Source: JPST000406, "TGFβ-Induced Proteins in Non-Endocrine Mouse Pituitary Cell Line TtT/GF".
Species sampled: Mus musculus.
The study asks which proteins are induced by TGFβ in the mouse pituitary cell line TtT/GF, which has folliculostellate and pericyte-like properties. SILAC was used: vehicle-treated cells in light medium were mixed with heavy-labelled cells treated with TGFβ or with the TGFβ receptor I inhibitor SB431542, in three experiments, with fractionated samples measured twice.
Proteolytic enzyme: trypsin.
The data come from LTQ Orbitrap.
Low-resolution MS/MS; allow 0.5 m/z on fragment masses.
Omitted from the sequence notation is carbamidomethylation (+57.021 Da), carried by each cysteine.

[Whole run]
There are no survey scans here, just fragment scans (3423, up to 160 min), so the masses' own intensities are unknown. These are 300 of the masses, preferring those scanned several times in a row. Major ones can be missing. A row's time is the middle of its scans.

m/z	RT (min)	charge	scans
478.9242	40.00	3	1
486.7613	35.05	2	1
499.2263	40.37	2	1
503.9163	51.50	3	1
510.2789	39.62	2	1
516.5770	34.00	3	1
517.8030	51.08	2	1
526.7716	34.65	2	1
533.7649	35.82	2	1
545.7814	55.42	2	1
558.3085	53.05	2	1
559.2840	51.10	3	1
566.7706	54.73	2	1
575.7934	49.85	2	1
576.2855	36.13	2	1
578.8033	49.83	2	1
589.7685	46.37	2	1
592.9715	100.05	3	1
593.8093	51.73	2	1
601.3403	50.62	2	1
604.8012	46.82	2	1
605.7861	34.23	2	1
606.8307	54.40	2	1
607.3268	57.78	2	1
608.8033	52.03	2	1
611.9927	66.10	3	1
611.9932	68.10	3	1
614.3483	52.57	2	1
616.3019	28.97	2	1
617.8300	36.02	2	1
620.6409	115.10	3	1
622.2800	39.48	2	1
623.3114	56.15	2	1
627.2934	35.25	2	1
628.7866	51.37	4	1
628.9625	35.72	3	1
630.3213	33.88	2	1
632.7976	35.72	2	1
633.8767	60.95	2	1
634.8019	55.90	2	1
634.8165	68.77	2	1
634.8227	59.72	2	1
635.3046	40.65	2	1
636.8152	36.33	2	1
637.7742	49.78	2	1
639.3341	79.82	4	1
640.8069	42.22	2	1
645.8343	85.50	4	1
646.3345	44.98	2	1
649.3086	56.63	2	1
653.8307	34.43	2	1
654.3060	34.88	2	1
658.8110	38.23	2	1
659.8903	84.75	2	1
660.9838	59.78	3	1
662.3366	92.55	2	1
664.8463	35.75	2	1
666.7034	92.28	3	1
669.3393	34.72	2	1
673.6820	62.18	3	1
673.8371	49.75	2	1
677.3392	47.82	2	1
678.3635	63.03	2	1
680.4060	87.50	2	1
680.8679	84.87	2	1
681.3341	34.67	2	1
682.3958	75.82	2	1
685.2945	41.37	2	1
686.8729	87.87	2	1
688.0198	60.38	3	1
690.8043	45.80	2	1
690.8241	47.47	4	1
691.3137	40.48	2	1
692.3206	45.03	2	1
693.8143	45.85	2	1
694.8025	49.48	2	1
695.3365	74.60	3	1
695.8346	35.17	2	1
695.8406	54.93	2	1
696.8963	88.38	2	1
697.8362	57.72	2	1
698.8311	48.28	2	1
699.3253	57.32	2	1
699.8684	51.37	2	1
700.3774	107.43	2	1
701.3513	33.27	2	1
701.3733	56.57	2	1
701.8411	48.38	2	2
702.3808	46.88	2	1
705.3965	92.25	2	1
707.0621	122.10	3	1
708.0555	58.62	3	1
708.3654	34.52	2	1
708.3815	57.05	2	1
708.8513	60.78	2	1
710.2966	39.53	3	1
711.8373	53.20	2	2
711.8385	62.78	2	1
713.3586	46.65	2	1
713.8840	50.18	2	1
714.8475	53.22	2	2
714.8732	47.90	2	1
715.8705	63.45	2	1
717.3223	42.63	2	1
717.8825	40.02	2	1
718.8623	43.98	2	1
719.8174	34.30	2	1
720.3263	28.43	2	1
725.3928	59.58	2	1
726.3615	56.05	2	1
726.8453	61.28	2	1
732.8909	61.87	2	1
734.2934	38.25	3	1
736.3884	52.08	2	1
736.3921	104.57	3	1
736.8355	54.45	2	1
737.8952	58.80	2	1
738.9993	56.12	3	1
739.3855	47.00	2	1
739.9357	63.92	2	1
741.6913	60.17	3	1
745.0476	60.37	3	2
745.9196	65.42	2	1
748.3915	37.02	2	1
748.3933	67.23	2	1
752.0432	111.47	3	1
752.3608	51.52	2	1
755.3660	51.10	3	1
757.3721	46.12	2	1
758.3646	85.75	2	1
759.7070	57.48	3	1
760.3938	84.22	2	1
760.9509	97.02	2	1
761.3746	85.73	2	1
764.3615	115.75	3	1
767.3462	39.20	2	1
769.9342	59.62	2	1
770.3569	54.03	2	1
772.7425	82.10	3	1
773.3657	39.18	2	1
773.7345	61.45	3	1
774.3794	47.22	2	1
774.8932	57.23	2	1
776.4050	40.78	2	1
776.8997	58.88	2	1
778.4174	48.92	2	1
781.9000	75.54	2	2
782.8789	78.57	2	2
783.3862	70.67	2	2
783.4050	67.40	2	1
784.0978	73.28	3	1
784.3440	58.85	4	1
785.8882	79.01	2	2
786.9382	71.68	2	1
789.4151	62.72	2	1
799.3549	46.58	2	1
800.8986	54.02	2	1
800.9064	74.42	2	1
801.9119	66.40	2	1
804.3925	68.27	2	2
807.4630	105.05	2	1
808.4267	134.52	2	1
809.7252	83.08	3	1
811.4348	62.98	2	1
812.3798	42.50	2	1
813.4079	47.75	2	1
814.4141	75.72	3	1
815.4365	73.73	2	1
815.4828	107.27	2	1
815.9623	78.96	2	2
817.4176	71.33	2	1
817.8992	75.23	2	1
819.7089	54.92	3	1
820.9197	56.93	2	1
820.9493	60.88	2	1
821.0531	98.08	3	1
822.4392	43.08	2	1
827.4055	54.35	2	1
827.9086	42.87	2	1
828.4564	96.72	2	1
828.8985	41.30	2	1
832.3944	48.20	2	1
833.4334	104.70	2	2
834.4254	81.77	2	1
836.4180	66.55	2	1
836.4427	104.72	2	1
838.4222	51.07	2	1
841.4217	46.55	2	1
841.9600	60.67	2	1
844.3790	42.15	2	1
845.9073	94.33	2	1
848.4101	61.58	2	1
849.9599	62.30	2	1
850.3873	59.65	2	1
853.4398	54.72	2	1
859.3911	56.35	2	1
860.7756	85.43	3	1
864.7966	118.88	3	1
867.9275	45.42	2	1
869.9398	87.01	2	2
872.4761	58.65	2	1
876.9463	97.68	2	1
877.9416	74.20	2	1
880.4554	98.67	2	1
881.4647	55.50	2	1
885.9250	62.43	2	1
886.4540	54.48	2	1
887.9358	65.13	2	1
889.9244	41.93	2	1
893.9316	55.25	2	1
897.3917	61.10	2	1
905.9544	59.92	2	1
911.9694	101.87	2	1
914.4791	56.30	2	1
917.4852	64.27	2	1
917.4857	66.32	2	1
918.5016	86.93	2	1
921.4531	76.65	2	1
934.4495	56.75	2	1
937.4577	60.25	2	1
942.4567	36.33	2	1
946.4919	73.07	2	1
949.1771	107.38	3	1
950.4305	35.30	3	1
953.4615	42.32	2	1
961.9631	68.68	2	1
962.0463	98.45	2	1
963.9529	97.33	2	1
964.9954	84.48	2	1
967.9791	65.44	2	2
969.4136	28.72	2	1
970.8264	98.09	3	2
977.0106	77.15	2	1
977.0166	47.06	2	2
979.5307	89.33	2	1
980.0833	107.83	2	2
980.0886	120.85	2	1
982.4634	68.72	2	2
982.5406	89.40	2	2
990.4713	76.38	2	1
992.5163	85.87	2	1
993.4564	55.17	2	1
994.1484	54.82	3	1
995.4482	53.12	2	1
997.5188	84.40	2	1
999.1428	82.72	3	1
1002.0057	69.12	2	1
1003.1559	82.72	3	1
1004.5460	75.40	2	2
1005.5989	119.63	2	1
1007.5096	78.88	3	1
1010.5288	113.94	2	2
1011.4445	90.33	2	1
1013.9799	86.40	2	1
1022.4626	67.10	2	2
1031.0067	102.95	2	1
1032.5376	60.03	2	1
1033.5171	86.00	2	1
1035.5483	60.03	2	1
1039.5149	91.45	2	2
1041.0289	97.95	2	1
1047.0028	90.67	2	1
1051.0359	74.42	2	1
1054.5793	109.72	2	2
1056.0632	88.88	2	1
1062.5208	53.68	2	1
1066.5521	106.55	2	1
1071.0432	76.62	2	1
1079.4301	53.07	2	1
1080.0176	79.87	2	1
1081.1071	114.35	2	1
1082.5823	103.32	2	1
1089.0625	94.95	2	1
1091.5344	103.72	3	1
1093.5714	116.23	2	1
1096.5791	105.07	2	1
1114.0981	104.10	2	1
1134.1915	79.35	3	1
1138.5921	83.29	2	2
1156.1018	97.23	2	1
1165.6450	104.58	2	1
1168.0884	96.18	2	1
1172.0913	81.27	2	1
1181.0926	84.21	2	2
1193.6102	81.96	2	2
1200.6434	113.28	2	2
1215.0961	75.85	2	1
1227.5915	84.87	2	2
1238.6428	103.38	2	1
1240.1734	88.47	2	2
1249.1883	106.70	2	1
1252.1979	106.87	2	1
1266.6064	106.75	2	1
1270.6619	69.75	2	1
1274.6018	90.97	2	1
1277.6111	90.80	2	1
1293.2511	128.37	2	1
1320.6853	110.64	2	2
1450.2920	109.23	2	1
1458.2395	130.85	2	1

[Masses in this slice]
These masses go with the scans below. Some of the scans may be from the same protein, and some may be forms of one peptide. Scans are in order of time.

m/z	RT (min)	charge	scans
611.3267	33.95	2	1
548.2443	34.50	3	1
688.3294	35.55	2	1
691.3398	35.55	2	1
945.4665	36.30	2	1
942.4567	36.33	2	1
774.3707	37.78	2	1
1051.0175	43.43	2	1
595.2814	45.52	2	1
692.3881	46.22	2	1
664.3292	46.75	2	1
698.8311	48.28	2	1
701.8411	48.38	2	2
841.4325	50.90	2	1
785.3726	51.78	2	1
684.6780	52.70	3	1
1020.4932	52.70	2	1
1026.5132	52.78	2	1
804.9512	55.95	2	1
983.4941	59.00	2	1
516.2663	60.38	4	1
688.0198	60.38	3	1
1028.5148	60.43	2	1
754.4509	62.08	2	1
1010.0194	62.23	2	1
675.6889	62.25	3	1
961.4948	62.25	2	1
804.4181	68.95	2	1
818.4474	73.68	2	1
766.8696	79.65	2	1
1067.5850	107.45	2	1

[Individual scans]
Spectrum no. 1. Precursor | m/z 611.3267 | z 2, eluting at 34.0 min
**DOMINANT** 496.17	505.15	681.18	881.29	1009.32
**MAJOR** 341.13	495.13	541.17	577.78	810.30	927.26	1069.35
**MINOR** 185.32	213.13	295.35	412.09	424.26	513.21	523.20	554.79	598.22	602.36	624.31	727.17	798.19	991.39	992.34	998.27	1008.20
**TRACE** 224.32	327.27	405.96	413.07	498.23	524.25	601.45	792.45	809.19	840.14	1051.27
Proposed sequence: IVQAEGEAEAAK(+6.02), very high, 99%
Protein: Prohibitin-2 (Phb2, O35129)
Ion assignments: 213.13 -> b2 | 341.13 -> b3 | 412.09 -> b4 | 413.07 -> b4 isotope | 424.26 -> y4 | 495.13 -> y5 | 496.17 -> y10-H2O++ | 505.15 -> y10++ | 513.21 -> a5 | 523.20 -> b5-H2O | 541.17 -> b5 | 554.79 -> y11++ | 598.22 -> b6 | 602.36 -> prec-H2O++ | 624.31 -> y6 | 681.18 -> y7 | 727.17 -> b7 | 798.19 -> b8 | 810.30 -> y8 | 881.29 -> y9 | 927.26 -> b9 | 991.39 -> y10-H2O | 992.34 -> y10-NH3 | 998.27 -> b10 | 1009.32 -> y10 | 1051.27 -> b11-H2O | 1069.35 -> b11

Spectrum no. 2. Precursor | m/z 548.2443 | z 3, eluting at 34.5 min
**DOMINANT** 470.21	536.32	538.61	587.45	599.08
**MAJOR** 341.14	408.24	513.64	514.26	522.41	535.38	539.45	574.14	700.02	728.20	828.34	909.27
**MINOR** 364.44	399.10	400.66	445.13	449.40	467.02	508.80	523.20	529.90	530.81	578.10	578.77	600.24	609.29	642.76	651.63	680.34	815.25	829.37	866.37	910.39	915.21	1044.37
Proposed sequence: IIHEDGYSEEECR(+6.02), very high, 99%
Protein: Guanine nucleotide-binding protein G(i) subunit alpha-2 (Gnai2, P08752)
Ion assignments: 341.14 -> y2 | 408.24 -> y6++ | 449.40 -> b8-H2O++ | 470.21 -> y3 | 513.64 -> b9-H2O++ | 587.45 -> b10++ | 599.08 -> y4 | 600.24 -> y4 isotope | 642.76 -> b11-H2O++ | 651.63 -> b11++ | 728.20 -> y5 | 815.25 -> y6 | 828.34 -> b7 | 829.37 -> b7 isotope | 1044.37 -> b9

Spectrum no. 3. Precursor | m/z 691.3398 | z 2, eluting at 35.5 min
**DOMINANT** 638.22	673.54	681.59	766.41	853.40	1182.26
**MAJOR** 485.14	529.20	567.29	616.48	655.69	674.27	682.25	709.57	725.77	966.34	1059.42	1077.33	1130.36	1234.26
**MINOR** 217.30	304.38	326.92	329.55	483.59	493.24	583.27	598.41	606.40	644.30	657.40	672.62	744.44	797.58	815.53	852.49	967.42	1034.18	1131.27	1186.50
Proposed sequence: AQSELSGAADEAAR(+6.02), very high, 99%
Protein: ATP synthase F(1) complex subunit delta, mitochondrial (Atp5f1d, Q9D3D9)
Ion assignments: 529.20 -> b5 | 567.29 -> y5 | 598.41 -> b6-H2O | 616.48 -> b6 | 638.22 -> y6 | 673.54 -> b7 | 682.25 -> prec-H2O++ | 709.57 -> y7 | 744.44 -> b8 | 766.41 -> y8 | 815.53 -> b9 | 853.40 -> y9 | 966.34 -> y10 | 967.42 -> y10 isotope | 1059.42 -> b11 | 1130.36 -> b12 | 1131.27 -> b12 isotope | 1182.26 -> y12

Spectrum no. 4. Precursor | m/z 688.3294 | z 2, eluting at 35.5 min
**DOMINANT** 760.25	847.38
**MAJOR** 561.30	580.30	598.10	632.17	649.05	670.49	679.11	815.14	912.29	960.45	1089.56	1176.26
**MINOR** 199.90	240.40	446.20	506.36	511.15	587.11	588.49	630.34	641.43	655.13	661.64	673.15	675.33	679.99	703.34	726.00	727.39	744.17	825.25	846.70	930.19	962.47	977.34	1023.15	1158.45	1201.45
Compared with scan 3, the neutral mass is about 6.02 Da lighter. The peaks in common include scan 3's b7, b8 and b9. Moved by the same mass: that scan's y5 to 561.30, y6 to 632.17, y7 to 703.34, y8 to 760.25, y9 to 847.38.
Proposed sequence: AQSELSGAADEAAR, very high, 99%
Protein: ATP synthase F(1) complex subunit delta, mitochondrial (Atp5f1d, Q9D3D9)
Ion assignments: 199.90 -> b2 | 446.20 -> y4 | 511.15 -> b5-H2O | 561.30 -> y5 | 598.10 -> b6-H2O | 632.17 -> y6 | 655.13 -> b7-H2O | 673.15 -> b7 | 679.11 -> prec-H2O++ | 703.34 -> y7 | 727.39 -> b8-NH3 | 744.17 -> b8 | 760.25 -> y8 | 815.14 -> b9 | 847.38 -> y9 | 912.29 -> b10-H2O | 930.19 -> b10 | 960.45 -> y10 | 1089.56 -> y11 | 1158.45 -> y12-H2O | 1176.26 -> y12 | 1201.45 -> b13

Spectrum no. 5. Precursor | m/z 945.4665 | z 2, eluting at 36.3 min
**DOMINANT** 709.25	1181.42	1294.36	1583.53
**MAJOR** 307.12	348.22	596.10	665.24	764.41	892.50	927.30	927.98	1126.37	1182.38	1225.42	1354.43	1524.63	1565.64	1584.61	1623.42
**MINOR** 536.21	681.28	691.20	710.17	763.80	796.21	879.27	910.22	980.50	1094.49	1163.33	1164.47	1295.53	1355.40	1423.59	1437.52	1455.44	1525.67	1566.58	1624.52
Proposed sequence: HEVTEISNTDVETQPGK(+6.02), very high, 99%
Protein: AHNAK nucleoprotein (Ahnak, E9Q616)
Ion assignments: 307.12 -> y3 | 536.21 -> y5 | 596.10 -> b5 | 665.24 -> y6 | 681.28 -> a6 | 691.20 -> b6-H2O | 709.25 -> b6 | 710.17 -> b6 isotope | 764.41 -> y7 | 796.21 -> b7 | 879.27 -> y8 | 910.22 -> b8 | 980.50 -> y9 | 1094.49 -> y10 | 1126.37 -> b10 | 1163.33 -> y11-H2O | 1164.47 -> y11-NH3 | 1181.42 -> y11 | 1182.38 -> y11 isotope | 1225.42 -> b11 | 1294.36 -> y12 | 1295.53 -> y12 isotope | 1354.43 -> b12 | 1355.40 -> b12 isotope | 1423.59 -> y13 | 1437.52 -> b13-H2O | 1455.44 -> b13 | 1524.63 -> y14 | 1525.67 -> y14 isotope | 1565.64 -> b14-H2O | 1583.53 -> b14 | 1584.61 -> b14 isotope

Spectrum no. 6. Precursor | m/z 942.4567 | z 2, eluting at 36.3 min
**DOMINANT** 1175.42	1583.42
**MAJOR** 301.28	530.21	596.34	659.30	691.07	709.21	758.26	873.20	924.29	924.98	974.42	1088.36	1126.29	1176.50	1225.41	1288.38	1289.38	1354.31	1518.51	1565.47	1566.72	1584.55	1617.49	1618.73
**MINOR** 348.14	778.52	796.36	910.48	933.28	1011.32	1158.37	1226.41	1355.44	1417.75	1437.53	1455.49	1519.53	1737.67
Compared with scan 5, the neutral mass is about 6.02 Da lighter. Recurring here: scan 5's b6, b7, b8, b10, b11, b12, b13 and b14. Shifted by that mass: scan 5's y3 to 301.28, y5 to 530.21, y6 to 659.30, y7 to 758.26, y8 to 873.20.
Proposed sequence: HEVTEISNTDVETQPGK, very high, 99%
Protein: AHNAK nucleoprotein (Ahnak, E9Q616)
Ion assignments: 301.28 -> y3 | 348.14 -> b3-H2O | 530.21 -> y5 | 596.34 -> b5 | 659.30 -> y6 | 691.07 -> b6-H2O | 709.21 -> b6 | 758.26 -> y7 | 778.52 -> b7-H2O | 796.36 -> b7 | 873.20 -> y8 | 910.48 -> b8 | 933.28 -> prec-H2O++ | 974.42 -> y9 | 1011.32 -> b9 | 1088.36 -> y10 | 1126.29 -> b10 | 1158.37 -> y11-NH3 | 1175.42 -> y11 | 1176.50 -> y11 isotope | 1225.41 -> b11 | 1226.41 -> b11 isotope | 1288.38 -> y12 | 1289.38 -> y12 isotope | 1354.31 -> b12 | 1355.44 -> b12 isotope | 1417.75 -> y13 | 1437.53 -> b13-H2O | 1455.49 -> b13 | 1518.51 -> y14 | 1519.53 -> y14 isotope | 1565.47 -> b14-H2O | 1583.42 -> b14 | 1584.55 -> b14 isotope | 1617.49 -> y15 | 1737.67 -> b16

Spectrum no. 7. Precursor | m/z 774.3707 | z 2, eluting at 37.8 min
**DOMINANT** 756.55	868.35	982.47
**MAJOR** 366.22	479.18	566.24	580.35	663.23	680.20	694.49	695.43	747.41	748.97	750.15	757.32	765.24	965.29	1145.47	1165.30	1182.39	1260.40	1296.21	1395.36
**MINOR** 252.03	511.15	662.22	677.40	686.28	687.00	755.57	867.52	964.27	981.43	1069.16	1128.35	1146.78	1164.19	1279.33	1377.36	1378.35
Proposed sequence: SAEDYNSSNTLNVK(+6.02), very high, 99%
Protein: Serine/threonine-protein kinase PAK 1 (Pak1, O88643)
Ion assignments: 252.03 -> y2 | 366.22 -> y3 | 479.18 -> y4 | 566.24 -> b5 | 580.35 -> y5 | 662.22 -> b6-H2O | 663.23 -> b6-NH3 | 677.40 -> y6-NH3 | 680.20 -> b6 | 686.28 -> y12-H2O++ | 694.49 -> y6 | 765.24 -> prec-H2O++ | 868.35 -> y8 | 982.47 -> y9 | 1069.16 -> b10 | 1145.47 -> y10 | 1165.30 -> b11-NH3 | 1182.39 -> b11 | 1260.40 -> y11 | 1279.33 -> b12-NH3 | 1296.21 -> b12 | 1377.36 -> b13-H2O | 1378.35 -> b13-NH3 | 1395.36 -> b13

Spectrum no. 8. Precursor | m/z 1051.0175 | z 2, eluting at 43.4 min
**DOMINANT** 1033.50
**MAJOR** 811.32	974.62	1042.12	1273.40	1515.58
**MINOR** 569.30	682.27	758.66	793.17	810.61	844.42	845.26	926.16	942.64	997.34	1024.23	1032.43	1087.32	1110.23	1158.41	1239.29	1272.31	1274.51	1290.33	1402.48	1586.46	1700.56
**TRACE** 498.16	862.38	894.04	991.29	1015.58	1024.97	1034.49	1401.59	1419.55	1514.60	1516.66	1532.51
Proposed sequence: QAQQER(+6.02)DELADEIANSSGK(+6.02), very high, 99%
Protein: Myosin-9 (Myh9, Q8VDD5)
Ion assignments: 498.16 -> y5 | 569.30 -> y6 | 682.27 -> y7 | 758.66 -> y14++ | 811.32 -> y8 | 844.42 -> b7-H2O | 845.26 -> b7-NH3 | 862.38 -> b7 | 926.16 -> y9 | 991.29 -> b8 | 997.34 -> y10 | 1042.12 -> prec-H2O++ | 1087.32 -> b9-NH3 | 1110.23 -> y11 | 1158.41 -> b10-NH3 | 1239.29 -> y12 | 1272.31 -> b11-H2O | 1273.40 -> b11-NH3 | 1274.51 -> b11-NH3 isotope | 1290.33 -> b11 | 1401.59 -> b12-H2O | 1402.48 -> b12-NH3 | 1419.55 -> b12 | 1514.60 -> b13-H2O | 1515.58 -> b13-NH3 | 1532.51 -> b13 | 1586.46 -> b14-NH3 | 1700.56 -> b15-NH3

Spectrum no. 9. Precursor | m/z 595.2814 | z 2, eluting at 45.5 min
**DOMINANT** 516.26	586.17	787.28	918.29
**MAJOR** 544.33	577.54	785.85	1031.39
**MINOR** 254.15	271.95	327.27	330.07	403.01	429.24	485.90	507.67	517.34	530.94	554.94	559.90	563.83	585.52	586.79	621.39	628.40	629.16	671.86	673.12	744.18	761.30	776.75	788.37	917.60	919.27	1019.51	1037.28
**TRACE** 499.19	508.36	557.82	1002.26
Proposed sequence: ASLMNEDFEK(+6.02), very high, 99%
Protein: Protein kinase C and casein kinase substrate in neurons protein 2 (Pacsin2, Q9WVE8)
Ion assignments: 254.15 -> b3-H2O | 271.95 -> b3 | 403.01 -> b4 | 429.24 -> y3 | 499.19 -> b5-H2O | 516.26 -> y8++ | 544.33 -> y4 | 559.90 -> y9++ | 586.17 -> prec-H2O++ | 629.16 -> b6-NH3 | 673.12 -> y5 | 744.18 -> b7-NH3 | 761.30 -> b7 | 787.28 -> y6 | 788.37 -> y6 isotope | 918.29 -> y7 | 919.27 -> y7 isotope | 1019.51 -> b9-H2O | 1031.39 -> y8 | 1037.28 -> b9

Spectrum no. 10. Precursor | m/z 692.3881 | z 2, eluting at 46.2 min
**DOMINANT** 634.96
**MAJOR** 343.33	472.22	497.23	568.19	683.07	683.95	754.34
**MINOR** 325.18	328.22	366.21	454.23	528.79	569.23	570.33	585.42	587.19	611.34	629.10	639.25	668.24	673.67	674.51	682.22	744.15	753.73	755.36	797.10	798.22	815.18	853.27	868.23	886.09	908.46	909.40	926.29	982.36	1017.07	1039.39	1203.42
Proposed sequence: DVLLQVEDER(+6.02)R(+6.02), very high, 99%
Protein: Myosin-9 (Myh9, Q8VDD5)
Ion assignments: 325.18 -> y2-H2O | 328.22 -> b3 | 343.33 -> y2 | 454.23 -> y3-H2O | 472.22 -> y3 | 528.79 -> y8++ | 585.42 -> y9++ | 587.19 -> y4 | 634.96 -> y10++ | 668.24 -> b6 | 683.07 -> prec-H2O++ | 815.18 -> y6 | 926.29 -> y7-NH3 | 1039.39 -> y8-NH3 | 1203.42 -> b10

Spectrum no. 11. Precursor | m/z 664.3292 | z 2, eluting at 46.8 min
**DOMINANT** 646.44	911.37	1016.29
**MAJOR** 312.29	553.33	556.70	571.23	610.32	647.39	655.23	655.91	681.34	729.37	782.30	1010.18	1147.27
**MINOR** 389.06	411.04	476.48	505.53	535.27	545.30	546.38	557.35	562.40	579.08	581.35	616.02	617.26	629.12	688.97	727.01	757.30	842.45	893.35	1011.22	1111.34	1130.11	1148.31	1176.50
Proposed sequence: ADMVETQQLMR(+6.02), very high, 99%
Protein: EH domain-containing protein 2 (Ehd2, Q8BH64)
Ion assignments: 312.29 -> y2 | 389.06 -> a4 | 535.27 -> y4-H2O | 546.38 -> b5 | 553.33 -> y4 | 562.40 -> y9-H2O++ | 571.23 -> y9++ | 629.12 -> b6-H2O or y10++ | 655.23 -> prec-H2O++ | 681.34 -> y5 | 757.30 -> b7-H2O | 782.30 -> y6 | 893.35 -> y7-H2O | 911.37 -> y7 | 1016.29 -> b9 | 1147.27 -> b10 | 1148.31 -> b10 isotope

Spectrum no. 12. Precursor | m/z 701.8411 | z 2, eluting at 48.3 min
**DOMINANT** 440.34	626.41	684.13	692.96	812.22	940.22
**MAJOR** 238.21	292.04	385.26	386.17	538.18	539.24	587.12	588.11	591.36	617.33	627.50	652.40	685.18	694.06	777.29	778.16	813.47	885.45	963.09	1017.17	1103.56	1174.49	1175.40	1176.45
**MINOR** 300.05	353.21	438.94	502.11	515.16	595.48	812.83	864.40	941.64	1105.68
Proposed sequence: VEAYQWSVSDGR(+6.02), very high, 99%
Protein: Phospholipase A-2-activating protein (Plaa, P27612)
Ion assignments: 238.21 -> y2 | 300.05 -> b3 | 353.21 -> y3 | 440.34 -> y4 | 539.24 -> y5 | 588.11 -> y10++ | 591.36 -> b5 | 626.41 -> y6 | 627.50 -> y6 isotope | 652.40 -> y11++ | 692.96 -> prec-H2O++ | 777.29 -> b6 | 812.22 -> y7 | 864.40 -> b7 | 940.22 -> y8 | 1103.56 -> y9 | 1174.49 -> y10

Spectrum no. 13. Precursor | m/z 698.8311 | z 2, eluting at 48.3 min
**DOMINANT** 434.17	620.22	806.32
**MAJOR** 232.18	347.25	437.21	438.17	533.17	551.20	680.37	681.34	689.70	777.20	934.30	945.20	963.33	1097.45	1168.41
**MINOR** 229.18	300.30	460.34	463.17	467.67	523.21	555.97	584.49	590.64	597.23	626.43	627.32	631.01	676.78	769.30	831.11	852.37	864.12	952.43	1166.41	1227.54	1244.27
Compared with scan 12, the neutral mass is about 6.02 Da lighter. Recurring here: scan 12's b3, b6 and b7. Moved by the same mass: that scan's y2 to 232.18, y3 to 347.25, y4 to 434.17, y5 to 533.17, y6 to 620.22.
Proposed sequence: VEAYQWSVSDGR, very high, 99%
Protein: Phospholipase A-2-activating protein (Plaa, P27612)
Ion assignments: 229.18 -> b2 | 232.18 -> y2 | 300.30 -> b3 | 347.25 -> y3 | 434.17 -> y4 | 463.17 -> b4 | 467.67 -> y8++ | 533.17 -> y5 | 620.22 -> y6 | 689.70 -> prec-H2O++ | 777.20 -> b6 | 806.32 -> y7 | 864.12 -> b7 | 934.30 -> y8 | 963.33 -> b8 | 1097.45 -> y9 | 1168.41 -> y10

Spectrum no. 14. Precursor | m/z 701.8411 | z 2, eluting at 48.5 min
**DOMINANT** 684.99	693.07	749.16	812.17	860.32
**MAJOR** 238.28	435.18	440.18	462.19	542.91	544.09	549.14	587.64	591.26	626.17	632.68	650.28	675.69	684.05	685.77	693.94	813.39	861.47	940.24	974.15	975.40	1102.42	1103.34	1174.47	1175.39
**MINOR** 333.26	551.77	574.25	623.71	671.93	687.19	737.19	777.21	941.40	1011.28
Same precursor as scan 12 and at about the same time. Recurring here: that scan's b5, b6, y4, y6, y7, y8, y10 and y10++.
Proposed sequence: VEAYQWSVSDGR(+6.02), very high, 99%
Protein: Phospholipase A-2-activating protein (Plaa, P27612)
Ion assignments: 435.18 -> a4 | 440.18 -> y4 | 574.25 -> b5-NH3 | 587.64 -> y10++ | 591.26 -> b5 | 626.17 -> y6 | 693.07 -> prec-H2O++ | 777.21 -> b6 | 812.17 -> y7 | 940.24 -> y8 | 941.40 -> y8 isotope | 1174.47 -> y10 | 1175.39 -> y10 isotope

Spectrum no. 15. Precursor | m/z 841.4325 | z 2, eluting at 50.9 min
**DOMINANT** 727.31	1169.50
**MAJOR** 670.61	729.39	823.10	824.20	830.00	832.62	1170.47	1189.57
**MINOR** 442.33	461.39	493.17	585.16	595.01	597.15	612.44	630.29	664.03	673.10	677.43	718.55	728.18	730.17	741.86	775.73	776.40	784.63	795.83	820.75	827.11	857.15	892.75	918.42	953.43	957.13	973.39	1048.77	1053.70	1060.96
Proposed sequence: LDVNAPDIDVHGPEGK(+6.02), very high, 99%
Protein: AHNAK nucleoprotein (Ahnak, E9Q616)
Ion assignments: 442.33 -> b4 | 493.17 -> y5 | 585.16 -> y11++ | 630.29 -> y6 | 718.55 -> y14-H2O++ | 727.31 -> y14++ | 729.39 -> y7 | 832.62 -> prec-H2O++ | 953.43 -> b9 | 1169.50 -> y11 | 1170.47 -> y11 isotope | 1189.57 -> b11

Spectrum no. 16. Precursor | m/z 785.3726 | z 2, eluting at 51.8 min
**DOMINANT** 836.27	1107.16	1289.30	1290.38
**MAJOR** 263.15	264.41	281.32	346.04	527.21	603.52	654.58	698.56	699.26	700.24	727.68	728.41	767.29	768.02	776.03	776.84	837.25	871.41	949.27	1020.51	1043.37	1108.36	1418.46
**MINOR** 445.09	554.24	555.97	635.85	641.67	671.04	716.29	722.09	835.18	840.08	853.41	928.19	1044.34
Proposed sequence: DFTVSALHGDMDQK(+6.02), very high, 99%
Protein: Eukaryotic initiation factor 4A-II (Eif4a2, P10630)
Ion assignments: 263.15 -> b2 or y2-H2O | 281.32 -> y2 | 346.04 -> b3-H2O | 445.09 -> b4-H2O | 527.21 -> y4 | 554.24 -> y10++ | 654.58 -> y12++ | 699.26 -> y6 | 700.24 -> y6 isotope | 716.29 -> b7-H2O | 727.68 -> y13++ | 776.03 -> prec-H2O++ | 836.27 -> y7 | 837.25 -> y7 isotope | 853.41 -> b8-H2O | 871.41 -> b8 | 928.19 -> b9 | 949.27 -> y8 | 1020.51 -> y9 | 1043.37 -> b10 | 1044.34 -> b10 isotope | 1107.16 -> y10 | 1108.36 -> y10 isotope | 1289.30 -> b12 | 1290.38 -> b12 isotope

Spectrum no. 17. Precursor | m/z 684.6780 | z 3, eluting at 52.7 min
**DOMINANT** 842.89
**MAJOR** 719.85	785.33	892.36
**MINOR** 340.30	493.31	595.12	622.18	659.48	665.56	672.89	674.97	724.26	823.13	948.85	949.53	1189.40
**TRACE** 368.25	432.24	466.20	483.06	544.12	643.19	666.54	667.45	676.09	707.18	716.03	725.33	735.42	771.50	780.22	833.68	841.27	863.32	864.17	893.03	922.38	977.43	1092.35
Proposed sequence: GPNVDMSR(+6.02)PDIEIEGPEGK(+6.02), very high, 99%
Protein: AHNAK nucleoprotein (Ahnak, E9Q616)
Ion assignments: 466.20 -> b5-NH3 | 483.06 -> b5 | 493.31 -> y5 | 622.18 -> y6 | 659.48 -> b12++ | 716.03 -> b13++ | 719.85 -> y13++ | 735.42 -> y7 | 785.33 -> y14++ | 842.89 -> y15++ | 863.32 -> b8 | 864.17 -> b8 isotope | 892.36 -> y16++ | 949.53 -> y17++ | 977.43 -> y9 | 1189.40 -> y11

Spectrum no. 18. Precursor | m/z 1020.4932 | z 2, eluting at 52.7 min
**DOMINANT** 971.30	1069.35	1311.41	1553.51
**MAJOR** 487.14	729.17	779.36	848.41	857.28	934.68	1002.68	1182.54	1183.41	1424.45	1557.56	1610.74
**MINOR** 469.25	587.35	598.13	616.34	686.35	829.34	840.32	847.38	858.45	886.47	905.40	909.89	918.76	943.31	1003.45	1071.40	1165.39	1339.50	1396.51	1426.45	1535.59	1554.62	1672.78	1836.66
Compared with scan 17, the neutral mass is about 12.04 Da lighter. Shifted by that mass, divided by the ion's charge: scan 17's y14++ to 779.36, y16++ to 886.47, y17++ to 943.31.
Proposed sequence: GPNVDMSRPDIEIEGPEGK, very high, 99%
Protein: AHNAK nucleoprotein (Ahnak, E9Q616)
Ion assignments: 487.14 -> y5 | 598.13 -> y6-H2O | 729.17 -> y7 | 779.36 -> y14++ | 829.34 -> a8 | 857.28 -> b8 | 858.45 -> b8 isotope | 886.47 -> y16++ | 909.89 -> b17-H2O++ | 918.76 -> b17++ | 943.31 -> y17++ | 971.30 -> y9 | 1069.35 -> b10 | 1182.54 -> b11 | 1183.41 -> y11 | 1311.41 -> b12 | 1339.50 -> y12 | 1396.51 -> a13 | 1424.45 -> b13 | 1426.45 -> y13 | 1535.59 -> b14-H2O | 1553.51 -> b14 | 1554.62 -> b14 isotope | 1557.56 -> y14 | 1610.74 -> b15 | 1672.78 -> y15 | 1836.66 -> b17

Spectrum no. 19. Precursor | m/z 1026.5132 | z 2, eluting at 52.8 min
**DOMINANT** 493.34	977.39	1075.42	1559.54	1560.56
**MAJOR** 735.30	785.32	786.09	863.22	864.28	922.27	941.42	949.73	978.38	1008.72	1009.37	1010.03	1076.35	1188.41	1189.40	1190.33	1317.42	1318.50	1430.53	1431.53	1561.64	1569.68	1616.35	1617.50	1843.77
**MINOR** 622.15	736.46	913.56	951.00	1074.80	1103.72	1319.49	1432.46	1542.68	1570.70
The same neutral mass as scan 17, at another charge and at about the same time. The peaks in common include that scan's b8, y6, y7, y9, y11 and y14++.
Proposed sequence: GPNVDMSR(+6.02)PDIEIEGPEGK(+6.02), very high, 99%
Protein: AHNAK nucleoprotein (Ahnak, E9Q616)
Ion assignments: 622.15 -> y6 | 735.30 -> y7 | 736.46 -> y7 isotope | 785.32 -> y14++ | 863.22 -> b8 | 922.27 -> b17++ | 977.39 -> y9 | 978.38 -> y9 isotope | 1075.42 -> b10 | 1076.35 -> b10 isotope | 1188.41 -> b11 | 1189.40 -> y11 | 1190.33 -> y11 isotope | 1317.42 -> b12 | 1318.50 -> b12 isotope | 1430.53 -> b13 | 1431.53 -> b13 isotope | 1542.68 -> b14-NH3 | 1559.54 -> b14 | 1560.56 -> b14 isotope | 1569.68 -> y14 | 1570.70 -> y14 isotope

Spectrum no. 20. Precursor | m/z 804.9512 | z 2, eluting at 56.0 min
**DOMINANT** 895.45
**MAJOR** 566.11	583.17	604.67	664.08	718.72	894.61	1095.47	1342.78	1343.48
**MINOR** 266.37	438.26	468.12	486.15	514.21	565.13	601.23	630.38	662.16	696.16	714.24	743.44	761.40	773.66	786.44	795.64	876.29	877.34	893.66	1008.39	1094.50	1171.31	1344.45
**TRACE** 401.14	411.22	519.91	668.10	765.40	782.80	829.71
Proposed sequence: GDLDISIPK(+6.02)PEGDLK(+6.02), very high, 99%
Protein: AHNAK nucleoprotein (Ahnak, E9Q616)
Ion assignments: 266.37 -> y2 | 401.14 -> b4 | 438.26 -> y4 | 486.15 -> a5 | 514.21 -> b5 | 583.17 -> b6-H2O | 601.23 -> b6 | 604.67 -> y11++ | 662.16 -> y12++ | 664.08 -> y6 | 696.16 -> b7-H2O | 714.24 -> b7 | 718.72 -> y13++ | 795.64 -> prec-H2O++ | 877.34 -> y8-H2O | 895.45 -> y8 | 1008.39 -> y9 | 1095.47 -> y10 | 1171.31 -> b11 | 1343.48 -> b13 | 1344.45 -> b13 isotope

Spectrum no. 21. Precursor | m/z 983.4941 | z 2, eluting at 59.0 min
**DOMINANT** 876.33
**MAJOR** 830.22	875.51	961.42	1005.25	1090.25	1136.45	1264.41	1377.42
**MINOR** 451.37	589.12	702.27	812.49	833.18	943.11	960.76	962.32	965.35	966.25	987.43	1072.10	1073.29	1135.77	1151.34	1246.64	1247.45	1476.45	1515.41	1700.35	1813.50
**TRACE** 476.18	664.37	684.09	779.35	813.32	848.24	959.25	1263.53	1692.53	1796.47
Proposed sequence: ICSEVLQMEPDNVNALK(+6.02), very high, 99%
Protein: DnaJ homolog subfamily C member 3 (Dnajc3, Q91YW3)
Ion assignments: 589.12 -> b5 | 664.37 -> y6 | 684.09 -> b6-H2O | 702.27 -> b6 | 779.35 -> y7 | 830.22 -> b7 | 876.33 -> y8 | 943.11 -> b8-H2O | 961.42 -> b8 | 962.32 -> b8 isotope | 987.43 -> y9-H2O | 1005.25 -> y9 | 1072.10 -> b9-H2O | 1090.25 -> b9 | 1136.45 -> y10 | 1247.45 -> y11-NH3 | 1264.41 -> y11 | 1377.42 -> y12 | 1476.45 -> y13 | 1515.41 -> b13 | 1692.53 -> y15 | 1700.35 -> b15 | 1796.47 -> b16-NH3 | 1813.50 -> b16

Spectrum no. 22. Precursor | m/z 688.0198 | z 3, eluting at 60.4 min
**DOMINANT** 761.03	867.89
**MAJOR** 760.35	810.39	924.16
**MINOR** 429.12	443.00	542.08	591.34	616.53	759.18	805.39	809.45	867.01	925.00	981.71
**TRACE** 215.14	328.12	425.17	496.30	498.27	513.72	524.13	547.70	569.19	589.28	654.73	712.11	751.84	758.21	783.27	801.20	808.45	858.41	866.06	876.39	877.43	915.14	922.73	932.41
Proposed sequence: VDIDVPDVDVHGPDWHLK(+6.02), very high, 99%
Protein: AHNAK nucleoprotein (Ahnak, E9Q616)
Ion assignments: 215.14 -> b2 | 328.12 -> b3 | 425.17 -> b4-H2O | 542.08 -> b5 | 547.70 -> y9++ | 751.84 -> y13-H2O++ | 761.03 -> y13++ | 810.39 -> y14++ | 858.41 -> y7 | 867.89 -> y15++ | 924.16 -> y16++

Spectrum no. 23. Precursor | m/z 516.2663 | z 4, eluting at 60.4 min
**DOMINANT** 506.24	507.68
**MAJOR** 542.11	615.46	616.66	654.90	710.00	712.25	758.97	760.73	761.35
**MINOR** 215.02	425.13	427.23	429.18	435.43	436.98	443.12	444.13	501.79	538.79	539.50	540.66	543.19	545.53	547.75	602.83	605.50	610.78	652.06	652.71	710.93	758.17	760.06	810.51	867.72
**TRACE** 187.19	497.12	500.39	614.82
Same neutral mass as scan 22, in a different charge state and at about the same time. Shared peaks include that scan's b2, b5, y9++, y13++, y14++ and y15++.
Proposed sequence: VDIDVPDVDVHGPDWHLK(+6.02), very high, 99%
Protein: AHNAK nucleoprotein (Ahnak, E9Q616)
Ion assignments: 187.19 -> a2 | 215.02 -> b2 | 425.13 -> b4-H2O | 427.23 -> b8++ | 436.98 -> y11+++ | 443.12 -> b4 | 444.13 -> b4 isotope | 507.68 -> y13+++ | 538.79 -> y9-H2O++ | 540.66 -> y14+++ | 542.11 -> b5 | 543.19 -> b5 isotope | 547.75 -> y9++ | 602.83 -> b11++ | 605.50 -> y10++ | 616.66 -> y16+++ | 654.90 -> y11++ | 712.25 -> y12++ | 760.73 -> y13++ | 810.51 -> y14++ | 867.72 -> y15++

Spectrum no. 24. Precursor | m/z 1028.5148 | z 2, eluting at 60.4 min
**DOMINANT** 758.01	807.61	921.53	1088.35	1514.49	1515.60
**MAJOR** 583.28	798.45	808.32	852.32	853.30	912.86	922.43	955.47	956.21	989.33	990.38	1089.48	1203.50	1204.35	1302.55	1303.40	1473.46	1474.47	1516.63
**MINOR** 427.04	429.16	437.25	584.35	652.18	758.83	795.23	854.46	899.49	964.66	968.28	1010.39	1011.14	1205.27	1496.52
Compared with scan 23, this peptide measures about 6.02 Da lighter. Moved by the same mass, divided by the ion's charge: that scan's y11++ to 652.18, y13++ to 758.01, y14++ to 807.61.
Proposed sequence: VDIDVPDVDVHGPDWHLK, very high, 99%
Protein: AHNAK nucleoprotein (Ahnak, E9Q616)
Ion assignments: 583.28 -> y4 | 584.35 -> y4 isotope | 652.18 -> y11++ | 758.01 -> y13++ | 795.23 -> y6 | 798.45 -> y14-H2O++ | 807.61 -> y14++ | 852.32 -> y7 | 921.53 -> y16++ | 955.47 -> b17++ | 968.28 -> b9 | 989.33 -> y8 | 1088.35 -> y9 | 1089.48 -> y9 isotope | 1203.50 -> y10 | 1204.35 -> b11 | 1205.27 -> b11 isotope | 1302.55 -> y11 | 1303.40 -> y11 isotope | 1473.46 -> b14 | 1496.52 -> y13-H2O | 1514.49 -> y13 | 1515.60 -> y13 isotope

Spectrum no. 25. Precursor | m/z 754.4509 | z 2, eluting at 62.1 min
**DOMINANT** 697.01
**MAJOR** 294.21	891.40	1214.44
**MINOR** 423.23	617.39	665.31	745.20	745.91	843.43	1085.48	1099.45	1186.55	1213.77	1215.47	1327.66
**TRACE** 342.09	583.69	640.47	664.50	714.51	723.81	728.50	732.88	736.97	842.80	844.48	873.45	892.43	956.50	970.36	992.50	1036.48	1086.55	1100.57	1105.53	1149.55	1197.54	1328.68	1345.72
Proposed sequence: DILLR(+6.02)PELEELR(+6.02), very high, 99%
Protein: NADH-cytochrome b5 reductase 3 (Cyb5r3, Q9DCN2)
Ion assignments: 294.21 -> y2 | 342.09 -> b3 | 423.23 -> y3 | 617.39 -> b5 | 640.47 -> y10++ | 665.31 -> y5 | 697.01 -> y11++ | 714.51 -> b6 | 745.20 -> prec-H2O++ | 843.43 -> b7 | 844.48 -> b7 isotope | 873.45 -> y7-H2O | 891.40 -> y7 | 892.43 -> y7 isotope | 956.50 -> b8 | 1036.48 -> y8-NH3 | 1085.48 -> b9 | 1086.55 -> b9 isotope | 1149.55 -> y9-NH3 | 1186.55 -> a10 | 1197.54 -> b10-NH3 | 1214.44 -> b10 | 1215.47 -> b10 isotope | 1327.66 -> b11 | 1328.68 -> b11 isotope

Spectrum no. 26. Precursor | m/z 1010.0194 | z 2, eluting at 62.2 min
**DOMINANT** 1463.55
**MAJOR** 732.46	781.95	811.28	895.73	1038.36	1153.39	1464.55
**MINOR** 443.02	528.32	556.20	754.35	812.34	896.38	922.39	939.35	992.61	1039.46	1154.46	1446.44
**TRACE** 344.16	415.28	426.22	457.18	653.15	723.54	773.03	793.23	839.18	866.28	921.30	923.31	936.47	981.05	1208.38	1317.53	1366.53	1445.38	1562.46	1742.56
Proposed sequence: LDIDVPNVDVQGPELHMK, very high, 99%
Protein: AHNAK nucleoprotein (Ahnak, E9Q616)
Ion assignments: 457.18 -> b4 | 556.20 -> b5 | 653.15 -> b6 | 732.46 -> y13++ | 754.35 -> y6 | 781.95 -> y14++ | 793.23 -> y7-H2O | 811.28 -> y7 | 812.34 -> y7 isotope | 839.18 -> y15++ | 866.28 -> b8 | 895.73 -> y16++ | 921.30 -> y8-H2O | 922.39 -> y8-NH3 | 923.31 -> y8-NH3 isotope | 939.35 -> y8 | 1038.36 -> y9 | 1039.46 -> y9 isotope | 1153.39 -> y10 | 1154.46 -> y10 isotope | 1208.38 -> b11 | 1366.53 -> y12 | 1463.55 -> y13 | 1464.55 -> y13 isotope

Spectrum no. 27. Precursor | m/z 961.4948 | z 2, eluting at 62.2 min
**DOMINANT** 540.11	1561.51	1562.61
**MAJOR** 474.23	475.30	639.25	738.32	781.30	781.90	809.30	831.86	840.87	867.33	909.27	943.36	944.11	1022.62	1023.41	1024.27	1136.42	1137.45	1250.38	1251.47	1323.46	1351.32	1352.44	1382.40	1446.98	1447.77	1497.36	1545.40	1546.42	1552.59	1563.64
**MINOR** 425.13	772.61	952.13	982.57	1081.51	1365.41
Proposed sequence: LQQTQNQVDEVVDIMR(+6.02), very high, 99%
Protein: Vesicle-associated membrane protein 3 (Vamp3, P63024)
Ion assignments: 425.13 -> y3 | 540.11 -> y4 | 639.25 -> y5 | 738.32 -> y6 | 831.86 -> y14-H2O++ | 840.87 -> y14++ | 867.33 -> y7 | 1081.51 -> y9 | 1323.46 -> y11 | 1365.41 -> b12-NH3 | 1382.40 -> b12 | 1552.59 -> y13

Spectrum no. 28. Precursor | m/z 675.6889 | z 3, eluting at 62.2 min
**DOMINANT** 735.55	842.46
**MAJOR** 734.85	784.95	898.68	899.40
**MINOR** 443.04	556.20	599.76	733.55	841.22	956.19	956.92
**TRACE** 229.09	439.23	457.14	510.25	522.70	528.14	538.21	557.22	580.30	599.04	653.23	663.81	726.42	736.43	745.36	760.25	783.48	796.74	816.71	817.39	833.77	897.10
Against scan 26, the neutral mass is about 6.02 Da heavier. The peaks in common include that scan's b4 and b5. Shifted by that mass, divided by the ion's charge: that scan's y7 to 817.39, y13++ to 735.55, y14++ to 784.95, y15++ to 842.46, y16++ to 898.68.
Proposed sequence: LDIDVPNVDVQGPELHMK(+6.02), very high, 99%
Protein: AHNAK nucleoprotein (Ahnak, E9Q616)
Ion assignments: 229.09 -> b2 | 457.14 -> b4 | 522.70 -> y9++ | 538.21 -> b5-H2O | 556.20 -> b5 | 557.22 -> b5 isotope | 599.76 -> y16+++ | 735.55 -> y13++ | 784.95 -> y14++ | 817.39 -> y7 | 842.46 -> y15++ | 898.68 -> y16++ | 956.92 -> y17++

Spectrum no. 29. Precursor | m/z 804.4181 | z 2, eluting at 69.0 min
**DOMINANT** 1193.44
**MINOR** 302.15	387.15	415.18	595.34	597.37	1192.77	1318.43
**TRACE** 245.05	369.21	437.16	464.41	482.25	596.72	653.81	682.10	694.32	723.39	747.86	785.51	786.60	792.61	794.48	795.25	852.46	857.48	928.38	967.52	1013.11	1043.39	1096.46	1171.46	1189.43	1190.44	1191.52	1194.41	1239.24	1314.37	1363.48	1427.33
Proposed sequence: IMGIPEDEQMGLLR(+6.02), very high, 99%
Protein: Myosin-9 (Myh9, Q8VDD5)
Ion assignments: 245.05 -> b2 | 302.15 -> b3 | 387.15 -> a4 | 415.18 -> b4 | 595.34 -> y5 | 597.37 -> y10++ | 723.39 -> y6 | 1193.44 -> y10 | 1194.41 -> y10 isotope

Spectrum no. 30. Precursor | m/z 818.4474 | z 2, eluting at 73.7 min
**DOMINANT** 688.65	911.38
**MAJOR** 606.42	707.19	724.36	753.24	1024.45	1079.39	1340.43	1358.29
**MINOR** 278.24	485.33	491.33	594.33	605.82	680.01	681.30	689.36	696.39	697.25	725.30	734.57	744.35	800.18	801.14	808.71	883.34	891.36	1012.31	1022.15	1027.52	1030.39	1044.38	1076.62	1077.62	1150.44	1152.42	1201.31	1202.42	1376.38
Proposed sequence: ELLQQISAFDNVPR(+6.02), very high, 99%
Protein: Cell growth-regulating nucleolar protein (Lyar, Q08288)
Ion assignments: 278.24 -> y2 | 491.33 -> y4 | 594.33 -> b5-H2O | 707.19 -> b6-H2O | 725.30 -> b6 | 753.24 -> y6 | 883.34 -> b8 | 911.38 -> y8 | 1012.31 -> b9-H2O | 1024.45 -> y9 | 1030.39 -> b9 | 1152.42 -> y10 | 1340.43 -> b12-H2O

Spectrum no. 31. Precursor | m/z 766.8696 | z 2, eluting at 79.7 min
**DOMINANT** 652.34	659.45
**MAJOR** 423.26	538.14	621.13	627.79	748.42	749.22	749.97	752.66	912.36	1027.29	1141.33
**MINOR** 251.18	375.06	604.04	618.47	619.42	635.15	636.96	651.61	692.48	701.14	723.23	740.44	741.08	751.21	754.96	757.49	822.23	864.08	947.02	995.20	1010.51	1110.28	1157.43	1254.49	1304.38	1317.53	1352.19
Proposed sequence: MFLNDFLNDQNR(+6.02), very high, 99%
Protein: Hydroxymethylglutaryl-CoA synthase, cytoplasmic (Hmgcs1, Q8JZK9)
Ion assignments: 251.18 -> a2 | 423.26 -> y3 | 538.14 -> y4 | 604.04 -> b5-NH3 | 621.13 -> b5 | 627.79 -> y10++ | 635.15 -> y5-NH3 | 652.34 -> y5 | 701.14 -> y11++ | 912.36 -> y7 | 995.20 -> b8 | 1027.29 -> y8 | 1110.28 -> b9 | 1141.33 -> y9 | 1254.49 -> y10

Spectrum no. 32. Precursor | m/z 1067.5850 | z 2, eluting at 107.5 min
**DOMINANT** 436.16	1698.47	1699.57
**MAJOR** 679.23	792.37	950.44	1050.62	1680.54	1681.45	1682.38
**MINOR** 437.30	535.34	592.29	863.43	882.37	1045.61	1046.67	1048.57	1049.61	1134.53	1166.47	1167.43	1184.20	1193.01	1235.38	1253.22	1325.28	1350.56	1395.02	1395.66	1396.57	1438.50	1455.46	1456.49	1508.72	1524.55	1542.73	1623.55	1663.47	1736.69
Proposed sequence: IGNILDLCTALSALSGVPADK(+6.02), very high, 99%
Protein: Ubiquitin carboxyl-terminal hydrolase 15 (Usp15, Q8R5H1)
Ion assignments: 436.16 -> y4 | 437.30 -> y4 isotope | 535.34 -> y5 | 592.29 -> y6 | 679.23 -> y7 | 792.37 -> y8 | 863.43 -> y9 | 882.37 -> b8-NH3 | 950.44 -> y10 | 1045.61 -> y11-H2O | 1046.67 -> y11-H2O isotope | 1134.53 -> y12 | 1166.47 -> b11-H2O | 1395.66 -> y14 | 1396.57 -> y14 isotope | 1508.72 -> y15 | 1542.73 -> b15 | 1736.69 -> y17

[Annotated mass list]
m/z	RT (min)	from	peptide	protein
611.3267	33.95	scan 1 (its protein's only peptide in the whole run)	IVQAEGEAEAAK(+6.02)	Phb2 (rests on one peptide)
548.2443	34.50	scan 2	IIHEDGYSEEECR(+6.02)	Gnai2
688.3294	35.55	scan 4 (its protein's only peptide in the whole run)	AQSELSGAADEAAR	Atp5f1d (rests on one peptide)
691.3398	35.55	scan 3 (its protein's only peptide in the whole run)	AQSELSGAADEAAR(+6.02)	Atp5f1d (rests on one peptide)
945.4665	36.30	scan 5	HEVTEISNTDVETQPGK(+6.02)	Ahnak
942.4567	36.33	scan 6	HEVTEISNTDVETQPGK	Ahnak
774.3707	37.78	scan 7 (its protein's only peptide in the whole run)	SAEDYNSSNTLNVK(+6.02)	Pak1 (rests on one peptide)
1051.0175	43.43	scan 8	QAQQER(+6.02)DELADEIANSSGK(+6.02)	Myh9
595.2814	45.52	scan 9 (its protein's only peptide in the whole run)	ASLMNEDFEK(+6.02)	Pacsin2 (rests on one peptide)
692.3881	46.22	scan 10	DVLLQVEDER(+6.02)R(+6.02)	Myh9
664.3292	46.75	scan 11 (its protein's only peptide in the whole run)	ADMVETQQLMR(+6.02)	Ehd2 (rests on one peptide)
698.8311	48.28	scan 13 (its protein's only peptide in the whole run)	VEAYQWSVSDGR	Plaa (rests on one peptide)
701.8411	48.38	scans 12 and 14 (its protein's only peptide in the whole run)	VEAYQWSVSDGR(+6.02)	Plaa (rests on one peptide)
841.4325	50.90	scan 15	LDVNAPDIDVHGPEGK(+6.02)	Ahnak
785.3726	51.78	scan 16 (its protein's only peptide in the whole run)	DFTVSALHGDMDQK(+6.02)	Eif4a2 (rests on one peptide)
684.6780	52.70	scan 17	GPNVDMSR(+6.02)PDIEIEGPEGK(+6.02)	Ahnak
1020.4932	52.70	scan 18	GPNVDMSRPDIEIEGPEGK	Ahnak
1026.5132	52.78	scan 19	GPNVDMSR(+6.02)PDIEIEGPEGK(+6.02)	Ahnak
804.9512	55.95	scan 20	GDLDISIPK(+6.02)PEGDLK(+6.02)	Ahnak
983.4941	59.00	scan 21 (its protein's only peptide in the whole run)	ICSEVLQMEPDNVNALK(+6.02)	Dnajc3 (rests on one peptide)
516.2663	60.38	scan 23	VDIDVPDVDVHGPDWHLK(+6.02)	Ahnak
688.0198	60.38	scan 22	VDIDVPDVDVHGPDWHLK(+6.02)	Ahnak
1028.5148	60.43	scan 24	VDIDVPDVDVHGPDWHLK	Ahnak
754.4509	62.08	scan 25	DILLR(+6.02)PELEELR(+6.02)	Cyb5r3
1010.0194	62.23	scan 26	LDIDVPNVDVQGPELHMK	Ahnak
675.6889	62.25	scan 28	LDIDVPNVDVQGPELHMK(+6.02)	Ahnak
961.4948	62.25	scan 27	LQQTQNQVDEVVDIMR(+6.02)	Vamp3
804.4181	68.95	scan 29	IMGIPEDEQMGLLR(+6.02)	Myh9
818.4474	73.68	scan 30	ELLQQISAFDNVPR(+6.02)	Lyar
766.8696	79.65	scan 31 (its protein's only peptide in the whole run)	MFLNDFLNDQNR(+6.02)	Hmgcs1 (rests on one peptide)
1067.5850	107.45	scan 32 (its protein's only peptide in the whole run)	IGNILDLCTALSALSGVPADK(+6.02)	Usp15 (rests on one peptide)

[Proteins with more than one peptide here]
- Scans 5, 6, 15, 17, 18, 19, 20, 22, 23, 24, 26 and 28: 6 peptides of AHNAK nucleoprotein (Ahnak, E9Q616). These scans cover residues 188-204, 858-875, 2401-2419, 2606-2623, 2988-3003 and 4313-4327 of its 5656 residues.
- Scans 8, 10 and 29: 3 peptides of Myosin-9 (Myh9, Q8VDD5). These scans cover residues 328-341, 1698-1716 and 1846-1856 of its 1960 residues.